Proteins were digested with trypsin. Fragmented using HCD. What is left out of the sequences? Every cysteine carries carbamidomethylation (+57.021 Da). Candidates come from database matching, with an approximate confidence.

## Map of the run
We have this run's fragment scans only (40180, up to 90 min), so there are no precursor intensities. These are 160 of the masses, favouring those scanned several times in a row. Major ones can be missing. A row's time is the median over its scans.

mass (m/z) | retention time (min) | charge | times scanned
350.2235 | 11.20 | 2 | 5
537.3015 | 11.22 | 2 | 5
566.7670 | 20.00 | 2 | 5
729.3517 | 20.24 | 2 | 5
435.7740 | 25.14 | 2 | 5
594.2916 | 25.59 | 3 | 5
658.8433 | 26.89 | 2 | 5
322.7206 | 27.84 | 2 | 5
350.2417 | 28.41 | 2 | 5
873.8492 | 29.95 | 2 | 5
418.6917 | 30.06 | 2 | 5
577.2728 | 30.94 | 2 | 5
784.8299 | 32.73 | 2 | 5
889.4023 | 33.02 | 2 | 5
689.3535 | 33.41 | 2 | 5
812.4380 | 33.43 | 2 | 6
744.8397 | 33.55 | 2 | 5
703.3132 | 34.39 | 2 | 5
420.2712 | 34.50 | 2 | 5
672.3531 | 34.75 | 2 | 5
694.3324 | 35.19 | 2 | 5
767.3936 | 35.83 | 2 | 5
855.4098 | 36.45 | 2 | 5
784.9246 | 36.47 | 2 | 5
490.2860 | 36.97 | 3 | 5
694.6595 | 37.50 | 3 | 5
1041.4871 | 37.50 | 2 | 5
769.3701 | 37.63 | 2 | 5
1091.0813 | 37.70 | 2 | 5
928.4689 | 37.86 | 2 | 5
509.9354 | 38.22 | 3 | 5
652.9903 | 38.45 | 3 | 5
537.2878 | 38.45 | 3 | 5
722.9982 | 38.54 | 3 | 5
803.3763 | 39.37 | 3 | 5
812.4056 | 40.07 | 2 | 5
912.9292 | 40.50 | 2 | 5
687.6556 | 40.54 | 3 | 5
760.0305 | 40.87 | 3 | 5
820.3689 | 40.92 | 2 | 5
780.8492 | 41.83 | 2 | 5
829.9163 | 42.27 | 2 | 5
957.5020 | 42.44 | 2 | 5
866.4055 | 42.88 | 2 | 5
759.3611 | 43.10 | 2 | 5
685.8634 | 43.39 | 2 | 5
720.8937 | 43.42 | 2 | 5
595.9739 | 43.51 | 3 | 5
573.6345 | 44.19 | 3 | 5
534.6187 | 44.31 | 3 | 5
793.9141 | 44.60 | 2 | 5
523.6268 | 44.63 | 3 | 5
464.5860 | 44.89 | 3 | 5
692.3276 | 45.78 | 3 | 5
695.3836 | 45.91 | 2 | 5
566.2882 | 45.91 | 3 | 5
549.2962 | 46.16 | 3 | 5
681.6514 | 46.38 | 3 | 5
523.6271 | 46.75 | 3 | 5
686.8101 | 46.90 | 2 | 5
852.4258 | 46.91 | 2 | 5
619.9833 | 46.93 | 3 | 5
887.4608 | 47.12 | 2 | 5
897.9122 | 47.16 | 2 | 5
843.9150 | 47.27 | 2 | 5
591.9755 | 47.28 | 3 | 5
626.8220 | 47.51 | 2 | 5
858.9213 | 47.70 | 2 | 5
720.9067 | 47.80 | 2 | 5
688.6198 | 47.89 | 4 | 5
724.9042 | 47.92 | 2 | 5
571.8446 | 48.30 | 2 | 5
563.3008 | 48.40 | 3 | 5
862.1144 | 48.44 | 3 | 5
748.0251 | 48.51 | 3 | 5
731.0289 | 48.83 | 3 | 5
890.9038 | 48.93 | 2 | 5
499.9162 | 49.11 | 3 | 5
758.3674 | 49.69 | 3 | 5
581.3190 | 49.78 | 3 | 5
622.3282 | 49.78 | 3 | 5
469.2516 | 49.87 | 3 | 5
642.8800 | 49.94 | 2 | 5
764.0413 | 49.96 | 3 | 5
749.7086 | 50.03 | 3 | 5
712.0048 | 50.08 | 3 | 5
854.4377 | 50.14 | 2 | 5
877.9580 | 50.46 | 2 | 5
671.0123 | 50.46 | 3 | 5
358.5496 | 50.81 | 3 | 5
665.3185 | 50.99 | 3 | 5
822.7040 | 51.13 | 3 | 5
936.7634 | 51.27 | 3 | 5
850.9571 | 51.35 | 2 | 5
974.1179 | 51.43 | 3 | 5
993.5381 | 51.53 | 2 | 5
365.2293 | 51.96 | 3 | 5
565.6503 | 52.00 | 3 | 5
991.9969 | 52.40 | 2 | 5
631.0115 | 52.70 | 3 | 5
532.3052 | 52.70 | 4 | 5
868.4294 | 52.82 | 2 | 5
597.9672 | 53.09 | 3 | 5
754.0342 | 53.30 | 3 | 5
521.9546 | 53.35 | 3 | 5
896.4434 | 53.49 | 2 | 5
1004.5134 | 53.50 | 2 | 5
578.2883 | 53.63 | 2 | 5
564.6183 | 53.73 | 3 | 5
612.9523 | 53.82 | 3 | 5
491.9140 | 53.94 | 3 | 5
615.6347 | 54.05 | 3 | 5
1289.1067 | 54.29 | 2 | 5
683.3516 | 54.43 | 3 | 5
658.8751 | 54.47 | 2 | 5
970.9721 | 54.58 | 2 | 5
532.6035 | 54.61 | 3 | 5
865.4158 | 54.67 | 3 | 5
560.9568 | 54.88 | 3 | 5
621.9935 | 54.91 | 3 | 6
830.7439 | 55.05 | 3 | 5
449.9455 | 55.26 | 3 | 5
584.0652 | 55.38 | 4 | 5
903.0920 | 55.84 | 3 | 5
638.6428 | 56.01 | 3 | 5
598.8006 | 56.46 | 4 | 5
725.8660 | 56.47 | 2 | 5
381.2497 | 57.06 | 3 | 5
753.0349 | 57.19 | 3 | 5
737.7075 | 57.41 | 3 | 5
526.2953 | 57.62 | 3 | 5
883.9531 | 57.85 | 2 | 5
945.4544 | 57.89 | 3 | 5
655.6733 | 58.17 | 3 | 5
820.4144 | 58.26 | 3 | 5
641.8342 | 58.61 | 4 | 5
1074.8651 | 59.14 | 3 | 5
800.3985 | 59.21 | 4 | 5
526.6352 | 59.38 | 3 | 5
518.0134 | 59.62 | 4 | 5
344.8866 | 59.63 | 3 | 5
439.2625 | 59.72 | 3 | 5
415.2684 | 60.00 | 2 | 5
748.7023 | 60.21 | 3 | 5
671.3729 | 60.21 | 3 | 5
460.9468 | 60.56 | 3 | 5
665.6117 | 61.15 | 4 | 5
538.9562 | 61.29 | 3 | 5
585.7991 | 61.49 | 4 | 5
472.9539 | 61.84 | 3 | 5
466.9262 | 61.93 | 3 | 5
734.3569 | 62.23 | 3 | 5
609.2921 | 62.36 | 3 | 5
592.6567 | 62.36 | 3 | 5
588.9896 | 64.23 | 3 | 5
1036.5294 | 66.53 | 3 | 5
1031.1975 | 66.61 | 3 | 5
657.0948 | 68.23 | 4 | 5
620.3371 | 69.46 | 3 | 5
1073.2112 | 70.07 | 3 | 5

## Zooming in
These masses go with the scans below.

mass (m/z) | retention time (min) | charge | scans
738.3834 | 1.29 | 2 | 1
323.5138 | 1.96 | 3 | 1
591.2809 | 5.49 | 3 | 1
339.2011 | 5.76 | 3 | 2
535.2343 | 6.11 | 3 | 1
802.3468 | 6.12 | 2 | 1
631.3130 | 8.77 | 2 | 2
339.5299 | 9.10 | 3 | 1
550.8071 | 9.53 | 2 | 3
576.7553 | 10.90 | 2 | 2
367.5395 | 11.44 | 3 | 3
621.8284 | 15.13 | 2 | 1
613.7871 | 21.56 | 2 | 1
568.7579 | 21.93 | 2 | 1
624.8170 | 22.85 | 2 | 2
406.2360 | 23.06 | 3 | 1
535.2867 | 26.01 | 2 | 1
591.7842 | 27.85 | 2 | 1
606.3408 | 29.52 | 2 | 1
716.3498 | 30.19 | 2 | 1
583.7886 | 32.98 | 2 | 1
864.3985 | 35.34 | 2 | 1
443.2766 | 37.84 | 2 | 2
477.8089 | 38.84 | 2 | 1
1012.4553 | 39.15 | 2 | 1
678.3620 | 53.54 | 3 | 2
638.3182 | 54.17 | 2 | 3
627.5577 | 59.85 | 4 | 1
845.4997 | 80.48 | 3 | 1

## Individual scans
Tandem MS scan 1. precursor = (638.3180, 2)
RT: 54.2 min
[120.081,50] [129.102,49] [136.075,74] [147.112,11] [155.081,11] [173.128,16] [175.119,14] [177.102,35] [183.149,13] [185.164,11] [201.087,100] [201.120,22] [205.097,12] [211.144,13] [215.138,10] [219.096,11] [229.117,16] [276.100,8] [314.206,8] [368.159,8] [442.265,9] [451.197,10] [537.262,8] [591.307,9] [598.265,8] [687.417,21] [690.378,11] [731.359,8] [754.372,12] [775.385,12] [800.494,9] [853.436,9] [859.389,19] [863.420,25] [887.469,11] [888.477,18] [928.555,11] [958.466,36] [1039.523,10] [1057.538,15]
Top candidate: GFYTFKDVVEA 99%
Peak identities:
[120.081,50] [immonium F] [129.102,49] [unknown] [136.075,74] [immonium Y] [147.112,11] [unknown] [155.081,11] [unknown] [173.128,16] [unknown] [175.119,14] [unknown] [177.102,35] [a2] [183.149,13] [unknown] [185.164,11] [unknown] [201.087,100] [y2-H2O] [201.120,22] [unknown] [205.097,12] [b2] [211.144,13] [unknown] [215.138,10] [unknown] [219.096,11] [y2] [229.117,16] [int VE] [276.100,8] [unknown] [314.206,8] [unknown] [368.159,8] [b3] [442.265,9] [int KDVV] [451.197,10] [b4-H2O] [537.262,8] [unknown] [591.307,9] [unknown] [598.265,8] [b5-H2O] [687.417,21] [unknown] [690.378,11] [unknown] [731.359,8] [unknown] [754.372,12] [unknown] [775.385,12] [unknown] [800.494,9] [unknown] [853.436,9] [unknown] [859.389,19] [b7] [863.420,25] [unknown] [887.469,11] [unknown] [888.477,18] [unknown] [928.555,11] [unknown] [958.466,36] [b8] [1039.523,10] [b9-H2O] [1057.538,15] [b9]

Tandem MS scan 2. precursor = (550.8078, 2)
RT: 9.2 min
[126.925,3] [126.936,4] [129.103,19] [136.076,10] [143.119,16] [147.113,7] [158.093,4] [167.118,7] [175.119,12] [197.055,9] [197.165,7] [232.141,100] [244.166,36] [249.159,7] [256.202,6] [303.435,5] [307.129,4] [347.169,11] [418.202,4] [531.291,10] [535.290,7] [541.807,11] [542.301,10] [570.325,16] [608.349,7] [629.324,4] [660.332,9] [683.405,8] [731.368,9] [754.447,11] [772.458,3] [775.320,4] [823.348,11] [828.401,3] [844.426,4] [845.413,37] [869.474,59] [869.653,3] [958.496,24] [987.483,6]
Top candidate: QLQVTLADGR 85%; or another sequence or form 15%
Peak identities:
[126.925,3] [unknown] [126.936,4] [unknown] [129.103,19] [unknown] [136.076,10] [unknown] [143.119,16] [unknown] [147.113,7] [unknown] [158.093,4] [y1-NH3] [167.118,7] [unknown] [175.119,12] [y1] [197.055,9] [unknown] [197.165,7] [unknown] [232.141,100] [y2] [244.166,36] [unknown] [249.159,7] [unknown] [256.202,6] [unknown] [303.435,5] [unknown] [307.129,4] [unknown] [347.169,11] [y3] [418.202,4] [y4] [531.291,10] [y5] [535.290,7] [unknown] [541.807,11] [precursor-H2O++] [542.301,10] [unknown] [570.325,16] [b5] [608.349,7] [unknown] [629.324,4] [unknown] [660.332,9] [unknown] [683.405,8] [b6] [731.368,9] [unknown] [754.447,11] [b7] [772.458,3] [unknown] [775.320,4] [unknown] [823.348,11] [unknown] [828.401,3] [unknown] [844.426,4] [unknown] [845.413,37] [unknown] [869.474,59] [b8] [869.653,3] [unknown] [958.496,24] [unknown] [987.483,6] [unknown]

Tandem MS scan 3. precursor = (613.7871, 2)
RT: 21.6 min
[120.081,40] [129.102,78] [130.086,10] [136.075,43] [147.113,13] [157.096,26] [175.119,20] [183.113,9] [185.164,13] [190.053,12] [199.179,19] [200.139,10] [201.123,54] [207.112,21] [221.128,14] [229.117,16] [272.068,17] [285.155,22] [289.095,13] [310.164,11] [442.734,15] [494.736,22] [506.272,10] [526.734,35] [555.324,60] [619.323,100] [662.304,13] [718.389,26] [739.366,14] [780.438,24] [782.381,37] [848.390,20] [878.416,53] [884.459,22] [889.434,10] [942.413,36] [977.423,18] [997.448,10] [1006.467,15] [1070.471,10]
Top candidate: GVQCYPSLM(ox)R 99%
Peak identities:
[120.081,40] [unknown] [129.102,78] [a2] [130.086,10] [unknown] [136.075,43] [immonium Y] [147.113,13] [unknown] [157.096,26] [b2] [175.119,20] [y1] [183.113,9] [int SL-H2O] [185.164,13] [unknown] [190.053,12] [unknown] [199.179,19] [unknown] [200.139,10] [unknown] [201.123,54] [int SL] [207.112,21] [unknown] [221.128,14] [unknown] [229.117,16] [unknown] [272.068,17] [unknown] [285.155,22] [b3] [289.095,13] [int QC] [310.164,11] [y5++] [442.734,15] [unknown] [494.736,22] [unknown] [506.272,10] [unknown] [526.734,35] [y8-H2O++] [555.324,60] [y5-CH4SO] [619.323,100] [y5] [662.304,13] [unknown] [718.389,26] [y6-CH4SO] [739.366,14] [unknown] [780.438,24] [unknown] [782.381,37] [y6] [848.390,20] [unknown] [878.416,53] [y7-CH4SO] [884.459,22] [unknown] [889.434,10] [unknown] [942.413,36] [y7] [977.423,18] [unknown] [997.448,10] [unknown] [1006.467,15] [y8-CH4SO] [1070.471,10] [y8]

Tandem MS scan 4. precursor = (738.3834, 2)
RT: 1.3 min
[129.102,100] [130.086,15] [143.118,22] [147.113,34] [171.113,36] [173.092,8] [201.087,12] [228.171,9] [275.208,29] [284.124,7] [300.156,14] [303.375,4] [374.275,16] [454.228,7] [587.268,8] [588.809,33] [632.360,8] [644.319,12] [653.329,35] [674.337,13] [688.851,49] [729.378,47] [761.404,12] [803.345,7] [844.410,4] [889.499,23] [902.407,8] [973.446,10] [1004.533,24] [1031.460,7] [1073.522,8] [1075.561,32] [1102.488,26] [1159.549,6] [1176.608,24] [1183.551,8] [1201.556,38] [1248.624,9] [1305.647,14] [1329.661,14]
Top candidate: VAETADKEEEVKK 99%
Peak identities:
[129.102,100] [y1-H2O] [130.086,15] [y1-NH3] [143.118,22] [a2] [147.113,34] [y1] [171.113,36] [b2] [173.092,8] [int TA] [201.087,12] [int AE] [228.171,9] [int VK] [275.208,29] [y2] [284.124,7] [unknown] [300.156,14] [b3] [303.375,4] [unknown] [374.275,16] [y3] [454.228,7] [b5-H2O] [587.268,8] [b6] [588.809,33] [y10++] [632.360,8] [y5] [644.319,12] [y11-H2O++] [653.329,35] [y11++] [674.337,13] [unknown] [688.851,49] [y12++] [729.378,47] [precursor-H2O++] [761.404,12] [y6] [803.345,7] [unknown] [844.410,4] [b8] [889.499,23] [y7] [902.407,8] [unknown] [973.446,10] [b9] [1004.533,24] [y8] [1031.460,7] [unknown] [1073.522,8] [unknown] [1075.561,32] [y9] [1102.488,26] [b10] [1159.549,6] [unknown] [1176.608,24] [y10] [1183.551,8] [b11-H2O] [1201.556,38] [b11] [1248.624,9] [unknown] [1305.647,14] [y11] [1329.661,14] [b12]

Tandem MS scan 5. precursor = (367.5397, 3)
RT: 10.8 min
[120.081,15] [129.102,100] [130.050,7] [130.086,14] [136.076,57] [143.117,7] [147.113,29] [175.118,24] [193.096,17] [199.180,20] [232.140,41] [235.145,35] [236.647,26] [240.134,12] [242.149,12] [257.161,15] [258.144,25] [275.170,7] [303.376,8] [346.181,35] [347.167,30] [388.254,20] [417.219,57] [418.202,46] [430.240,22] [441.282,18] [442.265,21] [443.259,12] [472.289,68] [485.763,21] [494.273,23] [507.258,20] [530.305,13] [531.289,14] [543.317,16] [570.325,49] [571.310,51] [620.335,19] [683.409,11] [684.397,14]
The same neutral mass as scan 2, at another charge, but 2 min later. Shared peaks include scan 2's b5, b6, y1, y2, y3, y4 and y5.
Top candidate: QLQVTLADGR 99%
Peak identities:
[120.081,15] [unknown] [129.102,100] [unknown] [130.050,7] [unknown] [130.086,14] [unknown] [136.076,57] [unknown] [143.117,7] [unknown] [147.113,29] [unknown] [175.118,24] [y1] [193.096,17] [unknown] [199.180,20] [unknown] [232.140,41] [y2] [235.145,35] [unknown] [236.647,26] [unknown] [240.134,12] [unknown] [242.149,12] [b2] [257.161,15] [unknown] [258.144,25] [unknown] [275.170,7] [unknown] [303.376,8] [unknown] [346.181,35] [unknown] [347.167,30] [y3] [388.254,20] [unknown] [417.219,57] [unknown] [418.202,46] [y4] [430.240,22] [y8++] [441.282,18] [unknown] [442.265,21] [int LQVT] [443.259,12] [unknown] [472.289,68] [unknown] [485.763,21] [unknown] [494.273,23] [unknown] [507.258,20] [unknown] [530.305,13] [unknown] [531.289,14] [y5] [543.317,16] [unknown] [570.325,49] [b5] [571.310,51] [unknown] [620.335,19] [unknown] [683.409,11] [b6] [684.397,14] [unknown]

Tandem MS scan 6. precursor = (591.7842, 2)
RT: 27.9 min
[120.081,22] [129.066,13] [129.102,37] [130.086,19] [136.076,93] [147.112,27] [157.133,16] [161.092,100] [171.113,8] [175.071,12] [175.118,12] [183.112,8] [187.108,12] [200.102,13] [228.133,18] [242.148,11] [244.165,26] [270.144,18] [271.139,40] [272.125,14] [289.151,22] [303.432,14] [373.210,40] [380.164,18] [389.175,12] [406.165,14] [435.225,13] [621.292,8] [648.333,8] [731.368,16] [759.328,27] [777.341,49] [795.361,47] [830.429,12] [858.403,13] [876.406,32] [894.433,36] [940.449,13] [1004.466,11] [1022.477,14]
Top candidate: LGYTGESSVQAA 99%
Peak identities:
[120.081,22] [unknown] [129.066,13] [unknown] [129.102,37] [unknown] [130.086,19] [unknown] [136.076,93] [immonium Y] [147.112,27] [unknown] [157.133,16] [unknown] [161.092,100] [y2] [171.113,8] [b2] [175.071,12] [int SS] [175.118,12] [unknown] [183.112,8] [unknown] [187.108,12] [int SV] [200.102,13] [int QA] [228.133,18] [int VQ] [242.148,11] [unknown] [244.165,26] [unknown] [270.144,18] [unknown] [271.139,40] [y3-H2O] [272.125,14] [y3-NH3] [289.151,22] [y3] [303.432,14] [unknown] [373.210,40] [unknown] [380.164,18] [unknown] [389.175,12] [unknown] [406.165,14] [unknown] [435.225,13] [b4] [621.292,8] [b6] [648.333,8] [unknown] [731.368,16] [unknown] [759.328,27] [unknown] [777.341,49] [b8-H2O] [795.361,47] [b8] [830.429,12] [unknown] [858.403,13] [unknown] [876.406,32] [b9-H2O] [894.433,36] [b9] [940.449,13] [unknown] [1004.466,11] [b10-H2O] [1022.477,14] [b10]

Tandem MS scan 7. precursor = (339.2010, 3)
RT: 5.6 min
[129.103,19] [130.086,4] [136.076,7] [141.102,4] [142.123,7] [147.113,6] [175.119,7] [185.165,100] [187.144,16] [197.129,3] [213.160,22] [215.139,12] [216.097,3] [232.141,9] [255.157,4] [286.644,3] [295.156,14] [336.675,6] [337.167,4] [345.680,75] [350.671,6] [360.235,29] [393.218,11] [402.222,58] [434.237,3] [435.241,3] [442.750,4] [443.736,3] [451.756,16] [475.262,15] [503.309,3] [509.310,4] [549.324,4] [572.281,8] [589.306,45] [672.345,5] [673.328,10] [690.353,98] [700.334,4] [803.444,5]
Top candidate: IVITNDKGR 99%
Peak identities:
[129.103,19] [unknown] [130.086,4] [unknown] [136.076,7] [unknown] [141.102,4] [unknown] [142.123,7] [unknown] [147.113,6] [unknown] [175.119,7] [y1] [185.165,100] [a2] [187.144,16] [int IT-CO] [197.129,3] [int IT-H2O] [213.160,22] [b2] [215.139,12] [int IT] [216.097,3] [int TN] [232.141,9] [y2] [255.157,4] [unknown] [286.644,3] [y5-NH3++] [295.156,14] [y5++] [336.675,6] [y6-H2O++] [337.167,4] [y6-NH3++] [345.680,75] [y6++] [350.671,6] [unknown] [360.235,29] [y3] [393.218,11] [y7-H2O++] [402.222,58] [y7++] [434.237,3] [unknown] [435.241,3] [unknown] [442.750,4] [y8-H2O++] [443.736,3] [unknown] [451.756,16] [y8++] [475.262,15] [y4] [503.309,3] [unknown] [509.310,4] [unknown] [549.324,4] [unknown] [572.281,8] [y5-NH3] [589.306,45] [y5] [672.345,5] [y6-H2O] [673.328,10] [y6-NH3] [690.353,98] [y6] [700.334,4] [unknown] [803.444,5] [y7]

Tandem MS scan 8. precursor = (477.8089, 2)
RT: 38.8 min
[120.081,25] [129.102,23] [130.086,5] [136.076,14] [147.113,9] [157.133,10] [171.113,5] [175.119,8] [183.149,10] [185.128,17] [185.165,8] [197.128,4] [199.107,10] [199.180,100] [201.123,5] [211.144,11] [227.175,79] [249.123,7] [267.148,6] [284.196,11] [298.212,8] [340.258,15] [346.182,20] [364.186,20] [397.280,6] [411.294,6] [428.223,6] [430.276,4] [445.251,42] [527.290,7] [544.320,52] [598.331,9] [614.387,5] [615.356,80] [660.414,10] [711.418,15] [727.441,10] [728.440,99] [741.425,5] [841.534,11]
Top candidate: LLLAVVGRN 99%
Peak identities:
[120.081,25] [unknown] [129.102,23] [unknown] [130.086,5] [unknown] [136.076,14] [unknown] [147.113,9] [unknown] [157.133,10] [int LA-CO] [171.113,5] [int AV] [175.119,8] [unknown] [183.149,10] [unknown] [185.128,17] [int LA] [185.165,8] [unknown] [197.128,4] [unknown] [199.107,10] [unknown] [199.180,100] [a2] [201.123,5] [unknown] [211.144,11] [unknown] [227.175,79] [b2] [249.123,7] [unknown] [267.148,6] [unknown] [284.196,11] [int LAV] [298.212,8] [int LLA] [340.258,15] [b3] [346.182,20] [y3] [364.186,20] [unknown] [397.280,6] [int LLAV] [411.294,6] [b4] [428.223,6] [y4-NH3] [430.276,4] [unknown] [445.251,42] [y4] [527.290,7] [y5-NH3] [544.320,52] [y5] [598.331,9] [y6-NH3] [614.387,5] [unknown] [615.356,80] [y6] [660.414,10] [unknown] [711.418,15] [y7-NH3] [727.441,10] [unknown] [728.440,99] [y7] [741.425,5] [unknown] [841.534,11] [unknown]

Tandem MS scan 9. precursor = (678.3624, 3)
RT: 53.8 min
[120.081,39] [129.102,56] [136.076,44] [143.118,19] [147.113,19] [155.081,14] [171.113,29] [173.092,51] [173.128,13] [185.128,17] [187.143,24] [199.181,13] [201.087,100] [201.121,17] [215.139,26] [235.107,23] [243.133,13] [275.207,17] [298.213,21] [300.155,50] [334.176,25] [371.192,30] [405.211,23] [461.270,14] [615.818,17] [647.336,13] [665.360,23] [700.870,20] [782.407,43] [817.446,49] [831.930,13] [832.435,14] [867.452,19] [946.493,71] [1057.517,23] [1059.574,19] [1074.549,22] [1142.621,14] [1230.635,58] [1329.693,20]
Top candidate: AEVAVYAVGVQEGLADADKK 90%
Peak identities:
[120.081,39] [unknown] [129.102,56] [y1-H2O] [136.076,44] [immonium Y] [143.118,19] [int VA-CO] [147.113,19] [y1] [155.081,14] [unknown] [171.113,29] [int VA] [173.092,51] [a2] [173.128,13] [unknown] [185.128,17] [int LA] [187.143,24] [unknown] [199.181,13] [unknown] [201.087,100] [b2] [201.121,17] [unknown] [215.139,26] [unknown] [235.107,23] [int YA] [243.133,13] [unknown] [275.207,17] [y2] [298.213,21] [unknown] [300.155,50] [b3] [334.176,25] [int AVY] [371.192,30] [b4] [405.211,23] [int AVYA] [461.270,14] [y4] [615.818,17] [y12++] [647.336,13] [y6] [665.360,23] [y13++] [700.870,20] [y14++] [782.407,43] [y15++] [817.446,49] [y8] [831.930,13] [y16++] [832.435,14] [y16++ isotope] [867.452,19] [y17++] [946.493,71] [y9] [1057.517,23] [y10-NH3] [1059.574,19] [unknown] [1074.549,22] [y10] [1142.621,14] [unknown] [1230.635,58] [y12] [1329.693,20] [y13]

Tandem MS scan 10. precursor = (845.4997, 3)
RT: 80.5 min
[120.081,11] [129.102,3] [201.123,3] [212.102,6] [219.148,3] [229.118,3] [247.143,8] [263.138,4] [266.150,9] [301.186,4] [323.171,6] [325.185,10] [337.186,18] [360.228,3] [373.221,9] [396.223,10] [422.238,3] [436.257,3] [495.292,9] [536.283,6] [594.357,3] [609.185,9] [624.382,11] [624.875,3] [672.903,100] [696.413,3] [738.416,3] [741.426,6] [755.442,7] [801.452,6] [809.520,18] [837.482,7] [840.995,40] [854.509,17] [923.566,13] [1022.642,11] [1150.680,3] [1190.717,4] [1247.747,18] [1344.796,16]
Top candidate: VFLPNLAVPPAAPPQVNPLLLTPR 90%
Peak identities:
[120.081,11] [immonium F] [129.102,3] [unknown] [201.123,3] [unknown] [212.102,6] [int PN] [219.148,3] [a2] [229.118,3] [unknown] [247.143,8] [b2] [263.138,4] [unknown] [266.150,9] [int PPA] [301.186,4] [unknown] [323.171,6] [int PPQ] [325.185,10] [int LPN] [337.186,18] [int PPAA] [360.228,3] [b3] [373.221,9] [y3] [396.223,10] [int PNLA] [422.238,3] [int PPQV] [436.257,3] [unknown] [495.292,9] [int PNLAV] [536.283,6] [int PPQVN] [594.357,3] [unknown] [609.185,9] [unknown] [624.382,11] [y11++] [624.875,3] [unknown] [672.903,100] [y12++] [696.413,3] [unknown] [738.416,3] [b7-NH3] [741.426,6] [unknown] [755.442,7] [b7] [801.452,6] [unknown] [809.520,18] [y7] [837.482,7] [b8-NH3] [840.995,40] [y16++] [854.509,17] [b8] [923.566,13] [y8] [1022.642,11] [y9] [1150.680,3] [y10] [1190.717,4] [unknown] [1247.747,18] [y11] [1344.796,16] [y12]

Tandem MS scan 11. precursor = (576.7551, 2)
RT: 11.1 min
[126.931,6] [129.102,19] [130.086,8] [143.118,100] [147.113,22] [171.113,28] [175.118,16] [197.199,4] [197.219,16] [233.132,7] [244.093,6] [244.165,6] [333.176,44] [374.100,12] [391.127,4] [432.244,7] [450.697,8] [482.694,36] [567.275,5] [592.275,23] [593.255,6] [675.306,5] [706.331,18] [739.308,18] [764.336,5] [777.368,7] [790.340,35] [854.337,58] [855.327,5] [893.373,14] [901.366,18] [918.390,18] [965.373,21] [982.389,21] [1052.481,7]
Top candidate: GLQDM(ox)CVGEK 99%
Peak identities:
[126.931,6] [unknown] [129.102,19] [y1-H2O] [130.086,8] [y1-NH3] [143.118,100] [a2] [147.113,22] [y1] [171.113,28] [b2] [175.118,16] [unknown] [197.199,4] [unknown] [197.219,16] [unknown] [233.132,7] [unknown] [244.093,6] [int QD] [244.165,6] [unknown] [333.176,44] [y3] [374.100,12] [unknown] [391.127,4] [int QDM(ox)] [432.244,7] [y4] [450.697,8] [unknown] [482.694,36] [y8-H2O++] [567.275,5] [unknown] [592.275,23] [y5] [593.255,6] [unknown] [675.306,5] [unknown] [706.331,18] [unknown] [739.308,18] [y6] [764.336,5] [unknown] [777.368,7] [unknown] [790.340,35] [y7-CH4SO] [854.337,58] [y7] [855.327,5] [unknown] [893.373,14] [unknown] [901.366,18] [unknown] [918.390,18] [unknown] [965.373,21] [y8-NH3] [982.389,21] [y8] [1052.481,7] [unknown]

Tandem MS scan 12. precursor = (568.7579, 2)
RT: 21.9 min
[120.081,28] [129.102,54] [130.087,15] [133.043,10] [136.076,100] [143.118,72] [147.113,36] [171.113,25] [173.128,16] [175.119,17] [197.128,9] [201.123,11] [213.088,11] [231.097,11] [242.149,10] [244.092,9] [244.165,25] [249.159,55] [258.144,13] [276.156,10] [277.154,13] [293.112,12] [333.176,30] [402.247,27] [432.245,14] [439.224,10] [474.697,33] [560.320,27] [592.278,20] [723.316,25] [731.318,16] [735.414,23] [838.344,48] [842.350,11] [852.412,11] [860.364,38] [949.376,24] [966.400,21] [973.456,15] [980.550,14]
Against scan 11, the neutral mass is about 15.99 Da lighter. The peaks in common include that scan's b2, y1, y3, y4 and y5. Moved by the same mass: scan 11's y6 to 723.316, y7 to 838.344, y8 to 966.400.
Top candidate: GLQDMCVGEK 99%
Peak identities:
[120.081,28] [unknown] [129.102,54] [y1-H2O] [130.087,15] [y1-NH3] [133.043,10] [immonium C(cam)] [136.076,100] [unknown] [143.118,72] [a2] [147.113,36] [y1] [171.113,25] [b2] [173.128,16] [unknown] [175.119,17] [unknown] [197.128,9] [unknown] [201.123,11] [unknown] [213.088,11] [unknown] [231.097,11] [unknown] [242.149,10] [unknown] [244.092,9] [unknown] [244.165,25] [unknown] [249.159,55] [unknown] [258.144,13] [y2-H2O] [276.156,10] [y2] [277.154,13] [unknown] [293.112,12] [unknown] [333.176,30] [y3] [402.247,27] [unknown] [432.245,14] [y4] [439.224,10] [unknown] [474.697,33] [y8-H2O++] [560.320,27] [unknown] [592.278,20] [y5] [723.316,25] [y6] [731.318,16] [unknown] [735.414,23] [unknown] [838.344,48] [y7] [842.350,11] [unknown] [852.412,11] [unknown] [860.364,38] [unknown] [949.376,24] [y8-NH3] [966.400,21] [y8] [973.456,15] [unknown] [980.550,14] [unknown]

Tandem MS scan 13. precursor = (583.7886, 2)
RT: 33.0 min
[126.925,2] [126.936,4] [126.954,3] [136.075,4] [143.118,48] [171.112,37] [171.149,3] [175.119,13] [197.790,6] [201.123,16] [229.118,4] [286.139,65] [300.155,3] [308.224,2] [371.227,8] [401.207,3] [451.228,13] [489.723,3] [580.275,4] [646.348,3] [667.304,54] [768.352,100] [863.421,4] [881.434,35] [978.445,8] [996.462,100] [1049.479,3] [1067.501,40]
Top candidate: VAN(deam)LTSEFER 99%
Peak identities:
[126.925,2] [unknown] [126.936,4] [unknown] [126.954,3] [unknown] [136.075,4] [unknown] [143.118,48] [a2] [171.112,37] [b2] [171.149,3] [unknown] [175.119,13] [y1] [197.790,6] [unknown] [201.123,16] [int N(deam)L-CO] [229.118,4] [int N(deam)L] [286.139,65] [b3] [300.155,3] [int AN(deam)L] [308.224,2] [unknown] [371.227,8] [unknown] [401.207,3] [unknown] [451.228,13] [y3] [489.723,3] [y8-H2O++] [580.275,4] [y4] [646.348,3] [unknown] [667.304,54] [y5] [768.352,100] [y6] [863.421,4] [b8] [881.434,35] [y7] [978.445,8] [y8-H2O] [996.462,100] [y8] [1049.479,3] [y9-H2O] [1067.501,40] [y9]

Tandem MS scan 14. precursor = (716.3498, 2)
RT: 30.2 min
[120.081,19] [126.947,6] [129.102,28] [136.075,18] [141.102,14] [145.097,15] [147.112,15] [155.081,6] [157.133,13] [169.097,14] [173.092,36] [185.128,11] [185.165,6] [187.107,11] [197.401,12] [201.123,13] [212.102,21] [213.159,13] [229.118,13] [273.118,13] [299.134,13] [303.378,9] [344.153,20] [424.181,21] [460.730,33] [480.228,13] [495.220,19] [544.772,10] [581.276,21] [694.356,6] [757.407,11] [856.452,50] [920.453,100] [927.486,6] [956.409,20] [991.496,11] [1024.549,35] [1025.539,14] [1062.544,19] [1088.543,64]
Top candidate: ATGNPAPEITWM(ox)K 99%
Peak identities:
[120.081,19] [unknown] [126.947,6] [unknown] [129.102,28] [y1-H2O] [136.075,18] [unknown] [141.102,14] [int PA-CO] [145.097,15] [a2] [147.112,15] [y1] [155.081,6] [b2-H2O] [157.133,13] [unknown] [169.097,14] [int PA] [173.092,36] [b2] [185.128,11] [unknown] [185.165,6] [unknown] [187.107,11] [unknown] [197.401,12] [unknown] [201.123,13] [unknown] [212.102,21] [b3-H2O] [213.159,13] [unknown] [229.118,13] [unknown] [273.118,13] [int TGN] [299.134,13] [unknown] [303.378,9] [unknown] [344.153,20] [b4] [424.181,21] [b5-NH3] [460.730,33] [y7++] [480.228,13] [y3] [495.220,19] [b6-NH3] [544.772,10] [y9++] [581.276,21] [y4] [694.356,6] [y5] [757.407,11] [unknown] [856.452,50] [y7-CH4SO] [920.453,100] [y7] [927.486,6] [y8-CH4SO] [956.409,20] [unknown] [991.496,11] [y8] [1024.549,35] [y9-CH4SO] [1025.539,14] [unknown] [1062.544,19] [unknown] [1088.543,64] [y9]

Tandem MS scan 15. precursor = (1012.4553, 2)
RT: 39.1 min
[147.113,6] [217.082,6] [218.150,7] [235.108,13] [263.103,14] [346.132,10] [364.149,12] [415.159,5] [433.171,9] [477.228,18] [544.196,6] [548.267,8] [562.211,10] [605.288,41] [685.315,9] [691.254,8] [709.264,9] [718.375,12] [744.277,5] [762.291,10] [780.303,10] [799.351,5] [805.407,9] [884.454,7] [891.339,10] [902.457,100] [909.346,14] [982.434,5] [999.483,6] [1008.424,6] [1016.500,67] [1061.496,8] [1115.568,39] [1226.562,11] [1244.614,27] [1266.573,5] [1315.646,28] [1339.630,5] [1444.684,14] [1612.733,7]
Top candidate: DFTSEEAEVNPSLGAGSDAK 99%
Peak identities:
[147.113,6] [y1] [217.082,6] [int SE] [218.150,7] [y2] [235.108,13] [a2] [263.103,14] [b2] [346.132,10] [unknown] [364.149,12] [b3] [415.159,5] [unknown] [433.171,9] [b4-H2O] [477.228,18] [y5] [544.196,6] [unknown] [548.267,8] [y6] [562.211,10] [b5-H2O] [605.288,41] [y7] [685.315,9] [unknown] [691.254,8] [b6-H2O] [709.264,9] [b6] [718.375,12] [y8] [744.277,5] [unknown] [762.291,10] [b7-H2O] [780.303,10] [b7] [799.351,5] [unknown] [805.407,9] [y9] [884.454,7] [y10-H2O] [891.339,10] [b8-H2O] [902.457,100] [y10] [909.346,14] [b8] [982.434,5] [unknown] [999.483,6] [y11-NH3] [1008.424,6] [b9] [1016.500,67] [y11] [1061.496,8] [unknown] [1115.568,39] [y12] [1226.562,11] [unknown] [1244.614,27] [y13] [1266.573,5] [unknown] [1315.646,28] [y14] [1339.630,5] [unknown] [1444.684,14] [y15] [1612.733,7] [unknown]

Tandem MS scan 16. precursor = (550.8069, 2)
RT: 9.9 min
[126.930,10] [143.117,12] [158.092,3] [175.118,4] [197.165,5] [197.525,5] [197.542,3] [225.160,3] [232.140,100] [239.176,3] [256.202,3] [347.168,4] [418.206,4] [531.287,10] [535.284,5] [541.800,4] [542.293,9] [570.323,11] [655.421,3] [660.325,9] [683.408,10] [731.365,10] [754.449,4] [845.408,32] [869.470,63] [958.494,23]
The same precursor as scan 2. The peaks in common include that scan's b6, b7, b8, y1, y2, y3, y4 and y5.
Top candidate: QLQVTLADGR 95%
Peak identities:
[126.930,10] [unknown] [143.117,12] [unknown] [158.092,3] [y1-NH3] [175.118,4] [y1] [197.165,5] [unknown] [197.525,5] [unknown] [197.542,3] [unknown] [225.160,3] [unknown] [232.140,100] [y2] [239.176,3] [unknown] [256.202,3] [unknown] [347.168,4] [y3] [418.206,4] [y4] [531.287,10] [y5] [535.284,5] [unknown] [541.800,4] [precursor-H2O++] [542.293,9] [precursor-NH3++] [570.323,11] [b5] [655.421,3] [unknown] [660.325,9] [unknown] [683.408,10] [b6] [731.365,10] [unknown] [754.449,4] [b7] [845.408,32] [unknown] [869.470,63] [b8] [958.494,23] [unknown]

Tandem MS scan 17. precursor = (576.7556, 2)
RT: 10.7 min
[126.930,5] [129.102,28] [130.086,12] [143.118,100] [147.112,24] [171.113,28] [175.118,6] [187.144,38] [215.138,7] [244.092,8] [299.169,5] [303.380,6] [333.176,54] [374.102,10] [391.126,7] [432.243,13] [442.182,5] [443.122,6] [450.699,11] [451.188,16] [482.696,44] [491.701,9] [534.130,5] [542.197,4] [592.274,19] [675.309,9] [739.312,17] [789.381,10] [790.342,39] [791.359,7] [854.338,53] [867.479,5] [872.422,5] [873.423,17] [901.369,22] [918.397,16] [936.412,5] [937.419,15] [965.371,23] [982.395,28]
Same precursor as scan 11 and at about the same time. The peaks in common include that scan's b2, y1, y3, y4, y5, y6, y7 and y8.
Top candidate: GLQDM(ox)CVGEK 99%
Peak identities:
[126.930,5] [unknown] [129.102,28] [y1-H2O] [130.086,12] [y1-NH3] [143.118,100] [a2] [147.112,24] [y1] [171.113,28] [b2] [175.118,6] [unknown] [187.144,38] [unknown] [215.138,7] [unknown] [244.092,8] [int QD] [299.169,5] [b3] [303.380,6] [unknown] [333.176,54] [y3] [374.102,10] [unknown] [391.126,7] [int QDM(ox)] [432.243,13] [y4] [442.182,5] [unknown] [443.122,6] [unknown] [450.699,11] [unknown] [451.188,16] [unknown] [482.696,44] [y8-H2O++] [491.701,9] [y8++] [534.130,5] [unknown] [542.197,4] [unknown] [592.274,19] [y5] [675.309,9] [y6-CH4SO] [739.312,17] [y6] [789.381,10] [unknown] [790.342,39] [y7-CH4SO] [791.359,7] [unknown] [854.338,53] [y7] [867.479,5] [unknown] [872.422,5] [unknown] [873.423,17] [unknown] [901.369,22] [unknown] [918.397,16] [y8-CH4SO] [936.412,5] [unknown] [937.419,15] [unknown] [965.371,23] [y8-NH3] [982.395,28] [y8]

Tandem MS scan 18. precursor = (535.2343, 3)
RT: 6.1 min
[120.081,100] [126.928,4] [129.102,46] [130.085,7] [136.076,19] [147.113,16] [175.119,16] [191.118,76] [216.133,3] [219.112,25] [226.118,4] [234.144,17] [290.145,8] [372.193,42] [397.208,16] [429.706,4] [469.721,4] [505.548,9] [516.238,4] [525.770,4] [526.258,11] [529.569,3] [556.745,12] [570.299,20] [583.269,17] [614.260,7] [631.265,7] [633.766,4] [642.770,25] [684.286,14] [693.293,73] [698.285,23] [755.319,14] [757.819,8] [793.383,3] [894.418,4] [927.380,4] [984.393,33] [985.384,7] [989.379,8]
Top candidate: AFTGDKGGDGDGEYSK 99%
Peak identities:
[120.081,100] [immonium F] [126.928,4] [unknown] [129.102,46] [y1-H2O] [130.085,7] [y1-NH3] [136.076,19] [immonium Y] [147.113,16] [y1] [175.119,16] [unknown] [191.118,76] [a2] [216.133,3] [y2-H2O] [219.112,25] [b2] [226.118,4] [unknown] [234.144,17] [y2] [290.145,8] [unknown] [372.193,42] [unknown] [397.208,16] [y3] [429.706,4] [unknown] [469.721,4] [unknown] [505.548,9] [unknown] [516.238,4] [unknown] [525.770,4] [unknown] [526.258,11] [y4] [529.569,3] [unknown] [556.745,12] [y11++] [570.299,20] [unknown] [583.269,17] [y5] [614.260,7] [y12++] [631.265,7] [unknown] [633.766,4] [y13-H2O++] [642.770,25] [y13++] [684.286,14] [y14-H2O++] [693.293,73] [y14++] [698.285,23] [unknown] [755.319,14] [y7] [757.819,8] [y15-H2O++] [793.383,3] [unknown] [894.418,4] [unknown] [927.380,4] [y9] [984.393,33] [y10] [985.384,7] [unknown] [989.379,8] [unknown]

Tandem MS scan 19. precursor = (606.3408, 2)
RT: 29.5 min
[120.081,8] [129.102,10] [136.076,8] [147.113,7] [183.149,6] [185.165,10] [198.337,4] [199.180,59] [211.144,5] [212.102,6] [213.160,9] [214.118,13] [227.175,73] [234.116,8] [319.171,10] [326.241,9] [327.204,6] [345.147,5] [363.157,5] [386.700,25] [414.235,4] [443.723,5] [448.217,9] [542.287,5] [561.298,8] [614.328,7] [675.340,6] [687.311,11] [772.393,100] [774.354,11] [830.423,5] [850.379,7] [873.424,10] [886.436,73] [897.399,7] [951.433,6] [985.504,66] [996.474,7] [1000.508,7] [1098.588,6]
Top candidate: ILVNPNLEGSR 99%
Peak identities:
[120.081,8] [unknown] [129.102,10] [unknown] [136.076,8] [unknown] [147.113,7] [unknown] [183.149,6] [unknown] [185.165,10] [int LV-CO] [198.337,4] [unknown] [199.180,59] [a2] [211.144,5] [unknown] [212.102,6] [int NP] [213.160,9] [int LV] [214.118,13] [int VN] [227.175,73] [b2] [234.116,8] [unknown] [319.171,10] [y3] [326.241,9] [b3] [327.204,6] [int LVN] [345.147,5] [unknown] [363.157,5] [unknown] [386.700,25] [y7++] [414.235,4] [unknown] [443.723,5] [y8++] [448.217,9] [y4] [542.287,5] [unknown] [561.298,8] [y5] [614.328,7] [unknown] [675.340,6] [y6] [687.311,11] [unknown] [772.393,100] [y7] [774.354,11] [unknown] [830.423,5] [unknown] [850.379,7] [unknown] [873.424,10] [unknown] [886.436,73] [y8] [897.399,7] [unknown] [951.433,6] [unknown] [985.504,66] [y9] [996.474,7] [unknown] [1000.508,7] [unknown] [1098.588,6] [y10]

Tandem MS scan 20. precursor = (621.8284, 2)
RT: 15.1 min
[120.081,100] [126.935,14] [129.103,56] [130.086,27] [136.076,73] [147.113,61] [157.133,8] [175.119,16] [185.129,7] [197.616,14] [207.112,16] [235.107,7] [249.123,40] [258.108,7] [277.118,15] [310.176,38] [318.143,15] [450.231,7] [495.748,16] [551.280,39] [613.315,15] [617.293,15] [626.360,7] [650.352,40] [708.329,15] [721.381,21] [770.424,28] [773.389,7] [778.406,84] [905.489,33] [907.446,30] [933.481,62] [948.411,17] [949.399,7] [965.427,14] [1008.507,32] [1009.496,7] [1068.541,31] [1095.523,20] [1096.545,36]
Top candidate: RAGEIVSGYYK 80%; or another sequence or form 20%
Peak identities:
[120.081,100] [unknown] [126.935,14] [unknown] [129.103,56] [y1-H2O] [130.086,27] [y1-NH3] [136.076,73] [immonium Y] [147.113,61] [y1] [157.133,8] [unknown] [175.119,16] [unknown] [185.129,7] [unknown] [197.616,14] [unknown] [207.112,16] [unknown] [235.107,7] [unknown] [249.123,40] [unknown] [258.108,7] [int AGE] [277.118,15] [unknown] [310.176,38] [y2] [318.143,15] [unknown] [450.231,7] [unknown] [495.748,16] [unknown] [551.280,39] [unknown] [613.315,15] [precursor-NH3++] [617.293,15] [y5] [626.360,7] [b6] [650.352,40] [unknown] [708.329,15] [unknown] [721.381,21] [unknown] [770.424,28] [b8] [773.389,7] [unknown] [778.406,84] [unknown] [905.489,33] [a9] [907.446,30] [unknown] [933.481,62] [b9] [948.411,17] [unknown] [949.399,7] [unknown] [965.427,14] [unknown] [1008.507,32] [unknown] [1009.496,7] [unknown] [1068.541,31] [y10-H2O] [1095.523,20] [unknown] [1096.545,36] [b10]
Further peaks fit a co-eluting peptide: FSTEGAVTSSTR [z=2] - y1 175.119, b2 235.107, y4 450.231, y5 551.280, y7 721.381, y8 778.406, y9 907.446, y11 1095.523

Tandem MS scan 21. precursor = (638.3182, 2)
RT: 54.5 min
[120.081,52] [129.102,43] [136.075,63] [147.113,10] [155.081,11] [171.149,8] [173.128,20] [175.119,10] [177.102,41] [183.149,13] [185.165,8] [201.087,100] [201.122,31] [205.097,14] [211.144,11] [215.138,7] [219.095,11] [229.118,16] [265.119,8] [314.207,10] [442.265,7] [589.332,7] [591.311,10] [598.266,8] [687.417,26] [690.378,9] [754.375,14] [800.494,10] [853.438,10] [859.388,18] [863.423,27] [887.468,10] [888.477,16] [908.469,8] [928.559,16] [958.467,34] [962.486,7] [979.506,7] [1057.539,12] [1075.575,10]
The same precursor as scan 1 and at about the same time. Shared peaks include that scan's b2, b7, b8, b9 and y2.
Top candidate: GFYTFKDVVEA 99%
Peak identities:
[120.081,52] [immonium F] [129.102,43] [unknown] [136.075,63] [immonium Y] [147.113,10] [unknown] [155.081,11] [unknown] [171.149,8] [unknown] [173.128,20] [unknown] [175.119,10] [unknown] [177.102,41] [a2] [183.149,13] [unknown] [185.165,8] [unknown] [201.087,100] [y2-H2O] [201.122,31] [int VE-CO] [205.097,14] [b2] [211.144,11] [unknown] [215.138,7] [unknown] [219.095,11] [y2] [229.118,16] [int VE] [265.119,8] [int YT] [314.207,10] [unknown] [442.265,7] [int KDVV] [589.332,7] [unknown] [591.311,10] [unknown] [598.266,8] [b5-H2O] [687.417,26] [unknown] [690.378,9] [unknown] [754.375,14] [unknown] [800.494,10] [unknown] [853.438,10] [unknown] [859.388,18] [b7] [863.423,27] [unknown] [887.468,10] [unknown] [888.477,16] [unknown] [908.469,8] [y8] [928.559,16] [unknown] [958.467,34] [b8] [962.486,7] [unknown] [979.506,7] [unknown] [1057.539,12] [b9] [1075.575,10] [unknown]

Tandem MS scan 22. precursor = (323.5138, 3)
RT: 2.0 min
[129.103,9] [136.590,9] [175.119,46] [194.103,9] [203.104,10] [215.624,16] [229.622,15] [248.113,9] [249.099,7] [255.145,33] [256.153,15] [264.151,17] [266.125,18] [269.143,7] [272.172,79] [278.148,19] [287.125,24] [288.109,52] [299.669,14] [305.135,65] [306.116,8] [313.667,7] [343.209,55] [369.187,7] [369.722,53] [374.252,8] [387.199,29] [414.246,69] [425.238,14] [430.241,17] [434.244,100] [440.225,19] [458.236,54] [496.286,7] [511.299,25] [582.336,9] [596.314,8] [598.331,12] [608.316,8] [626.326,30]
Top candidate: TERAPAAPR 99%
Peak identities:
[129.103,9] [unknown] [136.590,9] [y2++] [175.119,46] [y1] [194.103,9] [b3++] [203.104,10] [a2] [215.624,16] [unknown] [229.622,15] [b4++] [248.113,9] [unknown] [249.099,7] [unknown] [255.145,33] [y2-NH3] [256.153,15] [y5++] [264.151,17] [unknown] [266.125,18] [unknown] [269.143,7] [b5-H2O++] [272.172,79] [y2] [278.148,19] [b5++] [287.125,24] [unknown] [288.109,52] [unknown] [299.669,14] [unknown] [305.135,65] [unknown] [306.116,8] [unknown] [313.667,7] [b6++] [343.209,55] [y3] [369.187,7] [b3-H2O] [369.722,53] [y7++] [374.252,8] [unknown] [387.199,29] [b3] [414.246,69] [y4] [425.238,14] [y8-H2O++] [430.241,17] [a4] [434.244,100] [y8++] [440.225,19] [b4-H2O] [458.236,54] [b4] [496.286,7] [unknown] [511.299,25] [y5] [582.336,9] [y6] [596.314,8] [unknown] [598.331,12] [a6] [608.316,8] [b6-H2O] [626.326,30] [b6]

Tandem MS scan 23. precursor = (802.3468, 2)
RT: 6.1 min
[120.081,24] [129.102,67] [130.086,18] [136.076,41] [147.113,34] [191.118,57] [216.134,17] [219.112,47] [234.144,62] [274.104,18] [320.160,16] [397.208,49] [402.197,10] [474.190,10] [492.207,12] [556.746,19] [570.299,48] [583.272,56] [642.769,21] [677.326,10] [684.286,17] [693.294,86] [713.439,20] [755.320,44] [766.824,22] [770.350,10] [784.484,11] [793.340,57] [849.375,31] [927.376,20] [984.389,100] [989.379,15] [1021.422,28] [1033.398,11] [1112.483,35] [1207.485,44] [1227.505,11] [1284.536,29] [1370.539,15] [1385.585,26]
Same neutral mass as scan 18, at another charge and at about the same time. The peaks in common include that scan's y3, y5, y7, y9, y10, y11++, y13++ and y14++.
Top candidate: AFTGDKGGDGDGEYSK 99%
Peak identities:
[120.081,24] [immonium F] [129.102,67] [y1-H2O] [130.086,18] [y1-NH3] [136.076,41] [immonium Y] [147.113,34] [y1] [191.118,57] [a2] [216.134,17] [y2-H2O] [219.112,47] [b2] [234.144,62] [y2] [274.104,18] [int TGD] [320.160,16] [b3] [397.208,49] [y3] [402.197,10] [int TGDK] [474.190,10] [unknown] [492.207,12] [b5] [556.746,19] [y11++] [570.299,48] [unknown] [583.272,56] [y5] [642.769,21] [y13++] [677.326,10] [b7] [684.286,17] [y14-H2O++] [693.294,86] [y14++] [713.439,20] [unknown] [755.320,44] [y7] [766.824,22] [y15++] [770.350,10] [unknown] [784.484,11] [unknown] [793.340,57] [precursor-H2O++] [849.375,31] [b9] [927.376,20] [y9] [984.389,100] [y10] [989.379,15] [unknown] [1021.422,28] [b11] [1033.398,11] [unknown] [1112.483,35] [y11] [1207.485,44] [b13] [1227.505,11] [y12] [1284.536,29] [y13] [1370.539,15] [b14] [1385.585,26] [y14]

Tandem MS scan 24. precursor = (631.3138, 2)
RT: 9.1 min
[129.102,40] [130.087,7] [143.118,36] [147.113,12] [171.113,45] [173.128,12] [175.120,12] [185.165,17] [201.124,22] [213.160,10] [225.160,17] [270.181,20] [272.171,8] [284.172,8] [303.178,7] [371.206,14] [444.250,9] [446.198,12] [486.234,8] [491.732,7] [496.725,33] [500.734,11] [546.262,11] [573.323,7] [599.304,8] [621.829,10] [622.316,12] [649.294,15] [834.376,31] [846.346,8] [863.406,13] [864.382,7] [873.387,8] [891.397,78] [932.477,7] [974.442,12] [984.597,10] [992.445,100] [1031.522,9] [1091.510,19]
Top candidate: GLVTGGQYDSHK 99%
Peak identities:
[129.102,40] [y1-H2O] [130.087,7] [y1-NH3] [143.118,36] [a2] [147.113,12] [y1] [171.113,45] [b2] [173.128,12] [int VT-CO] [175.120,12] [unknown] [185.165,17] [int LV-CO] [201.124,22] [int VT] [213.160,10] [int LV] [225.160,17] [unknown] [270.181,20] [b3] [272.171,8] [unknown] [284.172,8] [y2] [303.178,7] [unknown] [371.206,14] [y3] [444.250,9] [unknown] [446.198,12] [y8++] [486.234,8] [y4] [491.732,7] [unknown] [496.725,33] [y9++] [500.734,11] [unknown] [546.262,11] [y10++] [573.323,7] [unknown] [599.304,8] [unknown] [621.829,10] [unknown] [622.316,12] [unknown] [649.294,15] [y5] [834.376,31] [y7] [846.346,8] [unknown] [863.406,13] [unknown] [864.382,7] [unknown] [873.387,8] [y8-H2O] [891.397,78] [y8] [932.477,7] [unknown] [974.442,12] [y9-H2O] [984.597,10] [unknown] [992.445,100] [y9] [1031.522,9] [unknown] [1091.510,19] [y10]

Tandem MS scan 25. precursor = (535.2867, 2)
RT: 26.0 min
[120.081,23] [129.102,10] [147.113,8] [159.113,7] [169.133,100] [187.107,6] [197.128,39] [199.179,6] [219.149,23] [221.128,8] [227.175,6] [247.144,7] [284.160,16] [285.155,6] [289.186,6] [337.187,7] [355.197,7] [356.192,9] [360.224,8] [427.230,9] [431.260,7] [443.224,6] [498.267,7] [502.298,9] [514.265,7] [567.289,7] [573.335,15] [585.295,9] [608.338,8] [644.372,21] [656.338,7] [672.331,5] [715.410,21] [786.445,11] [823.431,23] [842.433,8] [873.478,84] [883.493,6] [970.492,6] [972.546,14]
Top candidate: VFSQFSVQK 75%; or another sequence or form 25%
Peak identities:
[120.081,23] [immonium F] [129.102,10] [y1-H2O] [147.113,8] [y1] [159.113,7] [unknown] [169.133,100] [unknown] [187.107,6] [unknown] [197.128,39] [unknown] [199.179,6] [unknown] [219.149,23] [a2] [221.128,8] [unknown] [227.175,6] [unknown] [247.144,7] [b2] [284.160,16] [unknown] [285.155,6] [unknown] [289.186,6] [unknown] [337.187,7] [unknown] [355.197,7] [unknown] [356.192,9] [unknown] [360.224,8] [unknown] [427.230,9] [unknown] [431.260,7] [unknown] [443.224,6] [unknown] [498.267,7] [unknown] [502.298,9] [unknown] [514.265,7] [unknown] [567.289,7] [unknown] [573.335,15] [unknown] [585.295,9] [unknown] [608.338,8] [y5] [644.372,21] [unknown] [656.338,7] [unknown] [672.331,5] [unknown] [715.410,21] [unknown] [786.445,11] [unknown] [823.431,23] [y7] [842.433,8] [unknown] [873.478,84] [unknown] [883.493,6] [unknown] [970.492,6] [y8] [972.546,14] [unknown]

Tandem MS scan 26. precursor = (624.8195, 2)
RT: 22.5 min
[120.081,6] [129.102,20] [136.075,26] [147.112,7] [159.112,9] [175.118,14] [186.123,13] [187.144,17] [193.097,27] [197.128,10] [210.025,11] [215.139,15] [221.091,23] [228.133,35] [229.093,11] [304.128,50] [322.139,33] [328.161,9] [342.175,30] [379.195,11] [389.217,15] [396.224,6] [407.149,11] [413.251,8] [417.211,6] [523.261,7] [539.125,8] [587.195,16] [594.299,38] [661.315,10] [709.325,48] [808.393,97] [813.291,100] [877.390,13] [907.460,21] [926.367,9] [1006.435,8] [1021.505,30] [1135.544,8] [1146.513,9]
Top candidate: INNVVDAYNAR 99%
Peak identities:
[120.081,6] [unknown] [129.102,20] [unknown] [136.075,26] [immonium Y] [147.112,7] [unknown] [159.112,9] [unknown] [175.118,14] [y1] [186.123,13] [unknown] [187.144,17] [unknown] [193.097,27] [unknown] [197.128,10] [unknown] [210.025,11] [unknown] [215.139,15] [unknown] [221.091,23] [unknown] [228.133,35] [b2] [229.093,11] [int NN] [304.128,50] [unknown] [322.139,33] [unknown] [328.161,9] [int NNV] [342.175,30] [b3] [379.195,11] [unknown] [389.217,15] [unknown] [396.224,6] [unknown] [407.149,11] [unknown] [413.251,8] [unknown] [417.211,6] [unknown] [523.261,7] [y4] [539.125,8] [unknown] [587.195,16] [unknown] [594.299,38] [y5] [661.315,10] [unknown] [709.325,48] [y6] [808.393,97] [y7] [813.291,100] [unknown] [877.390,13] [unknown] [907.460,21] [y8] [926.367,9] [unknown] [1006.435,8] [unknown] [1021.505,30] [y9] [1135.544,8] [y10] [1146.513,9] [unknown]

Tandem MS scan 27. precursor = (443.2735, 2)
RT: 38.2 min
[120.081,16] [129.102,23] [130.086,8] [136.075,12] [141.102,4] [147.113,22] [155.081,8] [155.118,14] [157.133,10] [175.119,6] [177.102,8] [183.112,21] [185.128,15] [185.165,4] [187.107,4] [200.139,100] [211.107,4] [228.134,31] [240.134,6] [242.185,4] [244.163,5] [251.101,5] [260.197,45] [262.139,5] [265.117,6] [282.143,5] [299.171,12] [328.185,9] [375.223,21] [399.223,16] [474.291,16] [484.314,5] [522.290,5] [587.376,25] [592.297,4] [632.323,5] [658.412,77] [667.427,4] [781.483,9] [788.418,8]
Top candidate: NLALVDLK 99%
Peak identities:
[120.081,16] [unknown] [129.102,23] [y1-H2O] [130.086,8] [y1-NH3] [136.075,12] [unknown] [141.102,4] [unknown] [147.113,22] [y1] [155.081,8] [unknown] [155.118,14] [unknown] [157.133,10] [int LA-CO] [175.119,6] [unknown] [177.102,8] [unknown] [183.112,21] [unknown] [185.128,15] [int LA] [185.165,4] [unknown] [187.107,4] [unknown] [200.139,100] [a2] [211.107,4] [b2-NH3] [228.134,31] [b2] [240.134,6] [unknown] [242.185,4] [y2-H2O] [244.163,5] [unknown] [251.101,5] [unknown] [260.197,45] [y2] [262.139,5] [unknown] [265.117,6] [unknown] [282.143,5] [b3-NH3] [299.171,12] [b3] [328.185,9] [int LVD] [375.223,21] [y3] [399.223,16] [int ALVD] [474.291,16] [y4] [484.314,5] [unknown] [522.290,5] [unknown] [587.376,25] [y5] [592.297,4] [unknown] [632.323,5] [unknown] [658.412,77] [y6] [667.427,4] [unknown] [781.483,9] [unknown] [788.418,8] [unknown]

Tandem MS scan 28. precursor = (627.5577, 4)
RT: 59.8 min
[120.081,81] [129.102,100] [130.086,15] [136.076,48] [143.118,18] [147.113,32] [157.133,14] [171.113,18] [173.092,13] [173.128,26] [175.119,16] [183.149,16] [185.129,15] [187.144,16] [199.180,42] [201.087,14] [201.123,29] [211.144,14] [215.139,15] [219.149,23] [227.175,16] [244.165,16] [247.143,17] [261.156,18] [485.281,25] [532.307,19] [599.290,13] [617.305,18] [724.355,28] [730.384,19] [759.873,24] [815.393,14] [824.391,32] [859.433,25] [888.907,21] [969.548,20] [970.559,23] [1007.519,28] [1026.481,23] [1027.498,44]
Top candidate: no reliable match

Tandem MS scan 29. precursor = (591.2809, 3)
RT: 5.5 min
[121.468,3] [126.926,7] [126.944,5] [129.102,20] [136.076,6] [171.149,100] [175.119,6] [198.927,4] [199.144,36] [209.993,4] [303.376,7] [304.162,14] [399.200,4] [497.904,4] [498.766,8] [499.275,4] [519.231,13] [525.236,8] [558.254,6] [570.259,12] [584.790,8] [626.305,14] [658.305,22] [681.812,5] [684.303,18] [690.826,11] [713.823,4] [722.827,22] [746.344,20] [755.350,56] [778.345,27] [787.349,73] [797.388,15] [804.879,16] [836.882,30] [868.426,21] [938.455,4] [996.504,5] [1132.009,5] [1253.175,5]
Top candidate: VVEEM(ox)GDKALNHEER 99%
Peak identities:
[121.468,3] [unknown] [126.926,7] [unknown] [126.944,5] [unknown] [129.102,20] [unknown] [136.076,6] [unknown] [171.149,100] [a2] [175.119,6] [y1] [198.927,4] [unknown] [199.144,36] [b2] [209.993,4] [unknown] [303.376,7] [unknown] [304.162,14] [y2] [399.200,4] [y6++] [497.904,4] [unknown] [498.766,8] [y8++] [499.275,4] [unknown] [519.231,13] [unknown] [525.236,8] [y13+++] [558.254,6] [y14+++] [570.259,12] [y4] [584.790,8] [y10++] [626.305,14] [y11-CH4SO++] [658.305,22] [y11++] [681.812,5] [unknown] [684.303,18] [y5] [690.826,11] [y12-CH4SO++] [713.823,4] [y12-H2O++] [722.827,22] [y12++] [746.344,20] [unknown] [755.350,56] [y13-CH4SO++] [778.345,27] [y13-H2O++] [787.349,73] [y13++] [797.388,15] [y6] [804.879,16] [y14-CH4SO++] [836.882,30] [y14++] [868.426,21] [y7] [938.455,4] [unknown] [996.504,5] [unknown] [1132.009,5] [unknown] [1253.175,5] [unknown]

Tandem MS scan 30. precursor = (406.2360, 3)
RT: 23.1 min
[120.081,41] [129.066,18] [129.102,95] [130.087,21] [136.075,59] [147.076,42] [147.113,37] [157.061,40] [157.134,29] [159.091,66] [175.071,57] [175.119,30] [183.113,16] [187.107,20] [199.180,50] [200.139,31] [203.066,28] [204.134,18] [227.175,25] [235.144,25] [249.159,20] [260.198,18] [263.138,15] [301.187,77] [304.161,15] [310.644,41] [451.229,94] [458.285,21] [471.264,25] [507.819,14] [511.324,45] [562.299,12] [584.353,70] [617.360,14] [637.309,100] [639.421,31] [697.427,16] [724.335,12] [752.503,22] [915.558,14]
Top candidate: SDVYLKPLPGK 99%
Peak identities:
[120.081,41] [unknown] [129.066,18] [unknown] [129.102,95] [y1-H2O] [130.087,21] [y1-NH3] [136.075,59] [immonium Y] [147.076,42] [unknown] [147.113,37] [y1] [157.061,40] [unknown] [157.134,29] [unknown] [159.091,66] [unknown] [175.071,57] [a2] [175.119,30] [unknown] [183.113,16] [unknown] [187.107,20] [y2-NH3] [199.180,50] [unknown] [200.139,31] [unknown] [203.066,28] [b2] [204.134,18] [y2] [227.175,25] [unknown] [235.144,25] [unknown] [249.159,20] [unknown] [260.198,18] [unknown] [263.138,15] [unknown] [301.187,77] [y3] [304.161,15] [unknown] [310.644,41] [unknown] [451.229,94] [unknown] [458.285,21] [y8++] [471.264,25] [unknown] [507.819,14] [y9++] [511.324,45] [y5] [562.299,12] [unknown] [584.353,70] [unknown] [617.360,14] [unknown] [637.309,100] [unknown] [639.421,31] [y6] [697.427,16] [unknown] [724.335,12] [unknown] [752.503,22] [y7] [915.558,14] [y8]

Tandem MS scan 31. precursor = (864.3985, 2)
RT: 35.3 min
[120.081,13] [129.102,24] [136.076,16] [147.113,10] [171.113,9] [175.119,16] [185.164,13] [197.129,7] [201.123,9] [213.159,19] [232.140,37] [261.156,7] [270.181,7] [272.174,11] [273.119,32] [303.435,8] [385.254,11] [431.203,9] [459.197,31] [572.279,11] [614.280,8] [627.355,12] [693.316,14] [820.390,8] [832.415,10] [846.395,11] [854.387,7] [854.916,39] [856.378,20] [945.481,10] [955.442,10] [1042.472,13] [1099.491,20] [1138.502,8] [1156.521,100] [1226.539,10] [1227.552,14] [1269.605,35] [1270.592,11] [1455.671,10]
Top candidate: no peptide assigned

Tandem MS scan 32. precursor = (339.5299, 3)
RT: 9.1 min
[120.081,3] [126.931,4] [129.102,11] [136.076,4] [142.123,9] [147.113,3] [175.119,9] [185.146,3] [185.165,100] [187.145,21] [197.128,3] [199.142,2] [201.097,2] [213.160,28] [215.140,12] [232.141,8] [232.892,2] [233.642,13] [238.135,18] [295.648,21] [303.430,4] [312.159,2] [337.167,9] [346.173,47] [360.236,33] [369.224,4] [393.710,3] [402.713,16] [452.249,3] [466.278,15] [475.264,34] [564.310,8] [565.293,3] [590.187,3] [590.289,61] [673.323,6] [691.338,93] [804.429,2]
Relative to scan 7, this peptide measures about 0.99 Da heavier. The peaks in common include scan 7's b2, y1, y2, y3 and y4. Shifted by that mass, divided by the ion's charge: that scan's y5 to 590.289, y5++ to 295.648, y6 to 691.338, y6++ to 346.173, y7 to 804.429.
Top candidate: IVITN(deam)DKGR 99%
Peak identities:
[120.081,3] [unknown] [126.931,4] [unknown] [129.102,11] [unknown] [136.076,4] [unknown] [142.123,9] [unknown] [147.113,3] [unknown] [175.119,9] [y1] [185.146,3] [unknown] [185.165,100] [a2] [187.145,21] [int IT-CO] [197.128,3] [int IT-H2O] [199.142,2] [unknown] [201.097,2] [unknown] [213.160,28] [b2] [215.140,12] [int IT] [232.141,8] [y2] [232.892,2] [unknown] [233.642,13] [unknown] [238.135,18] [y4++] [295.648,21] [y5++] [303.430,4] [unknown] [312.159,2] [unknown] [337.167,9] [y6-H2O++] [346.173,47] [y6++] [360.236,33] [y3] [369.224,4] [unknown] [393.710,3] [y7-H2O++] [402.713,16] [y7++] [452.249,3] [y8++] [466.278,15] [unknown] [475.264,34] [y4] [564.310,8] [unknown] [565.293,3] [unknown] [590.187,3] [unknown] [590.289,61] [y5] [673.323,6] [y6-H2O] [691.338,93] [y6] [804.429,2] [y7]

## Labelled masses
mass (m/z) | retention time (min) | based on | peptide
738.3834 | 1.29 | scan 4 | VAETADKEEEVKK
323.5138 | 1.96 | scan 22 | TERAPAAPR
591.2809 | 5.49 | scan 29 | VVEEM(ox)GDKALNHEER
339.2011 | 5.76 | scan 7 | IVITNDKGR
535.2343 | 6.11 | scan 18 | AFTGDKGGDGDGEYSK
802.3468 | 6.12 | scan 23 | AFTGDKGGDGDGEYSK
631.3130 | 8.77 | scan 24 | GLVTGGQYDSHK
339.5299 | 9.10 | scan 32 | IVITN(deam)DKGR
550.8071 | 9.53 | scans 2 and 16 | QLQVTLADGR
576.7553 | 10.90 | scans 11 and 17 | GLQDM(ox)CVGEK
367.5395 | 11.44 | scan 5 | QLQVTLADGR
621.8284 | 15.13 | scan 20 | RAGEIVSGYYK (uncertain)
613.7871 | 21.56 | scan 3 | GVQCYPSLM(ox)R
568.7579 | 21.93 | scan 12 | GLQDMCVGEK
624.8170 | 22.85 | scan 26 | INNVVDAYNAR
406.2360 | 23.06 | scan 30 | SDVYLKPLPGK
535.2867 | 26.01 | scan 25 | VFSQFSVQK (uncertain)
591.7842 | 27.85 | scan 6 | LGYTGESSVQAA
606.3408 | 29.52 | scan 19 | ILVNPNLEGSR
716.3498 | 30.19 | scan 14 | ATGNPAPEITWM(ox)K
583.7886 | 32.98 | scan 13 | VAN(deam)LTSEFER
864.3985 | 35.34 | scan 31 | no label
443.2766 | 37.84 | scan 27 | NLALVDLK
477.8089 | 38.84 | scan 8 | LLLAVVGRN
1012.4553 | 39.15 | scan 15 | DFTSEEAEVNPSLGAGSDAK
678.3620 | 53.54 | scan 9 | AEVAVYAVGVQEGLADADKK
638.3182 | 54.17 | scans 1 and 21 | GFYTFKDVVEA
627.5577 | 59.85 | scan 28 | no label
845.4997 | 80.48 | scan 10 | VFLPNLAVPPAAPPQVNPLLLTPR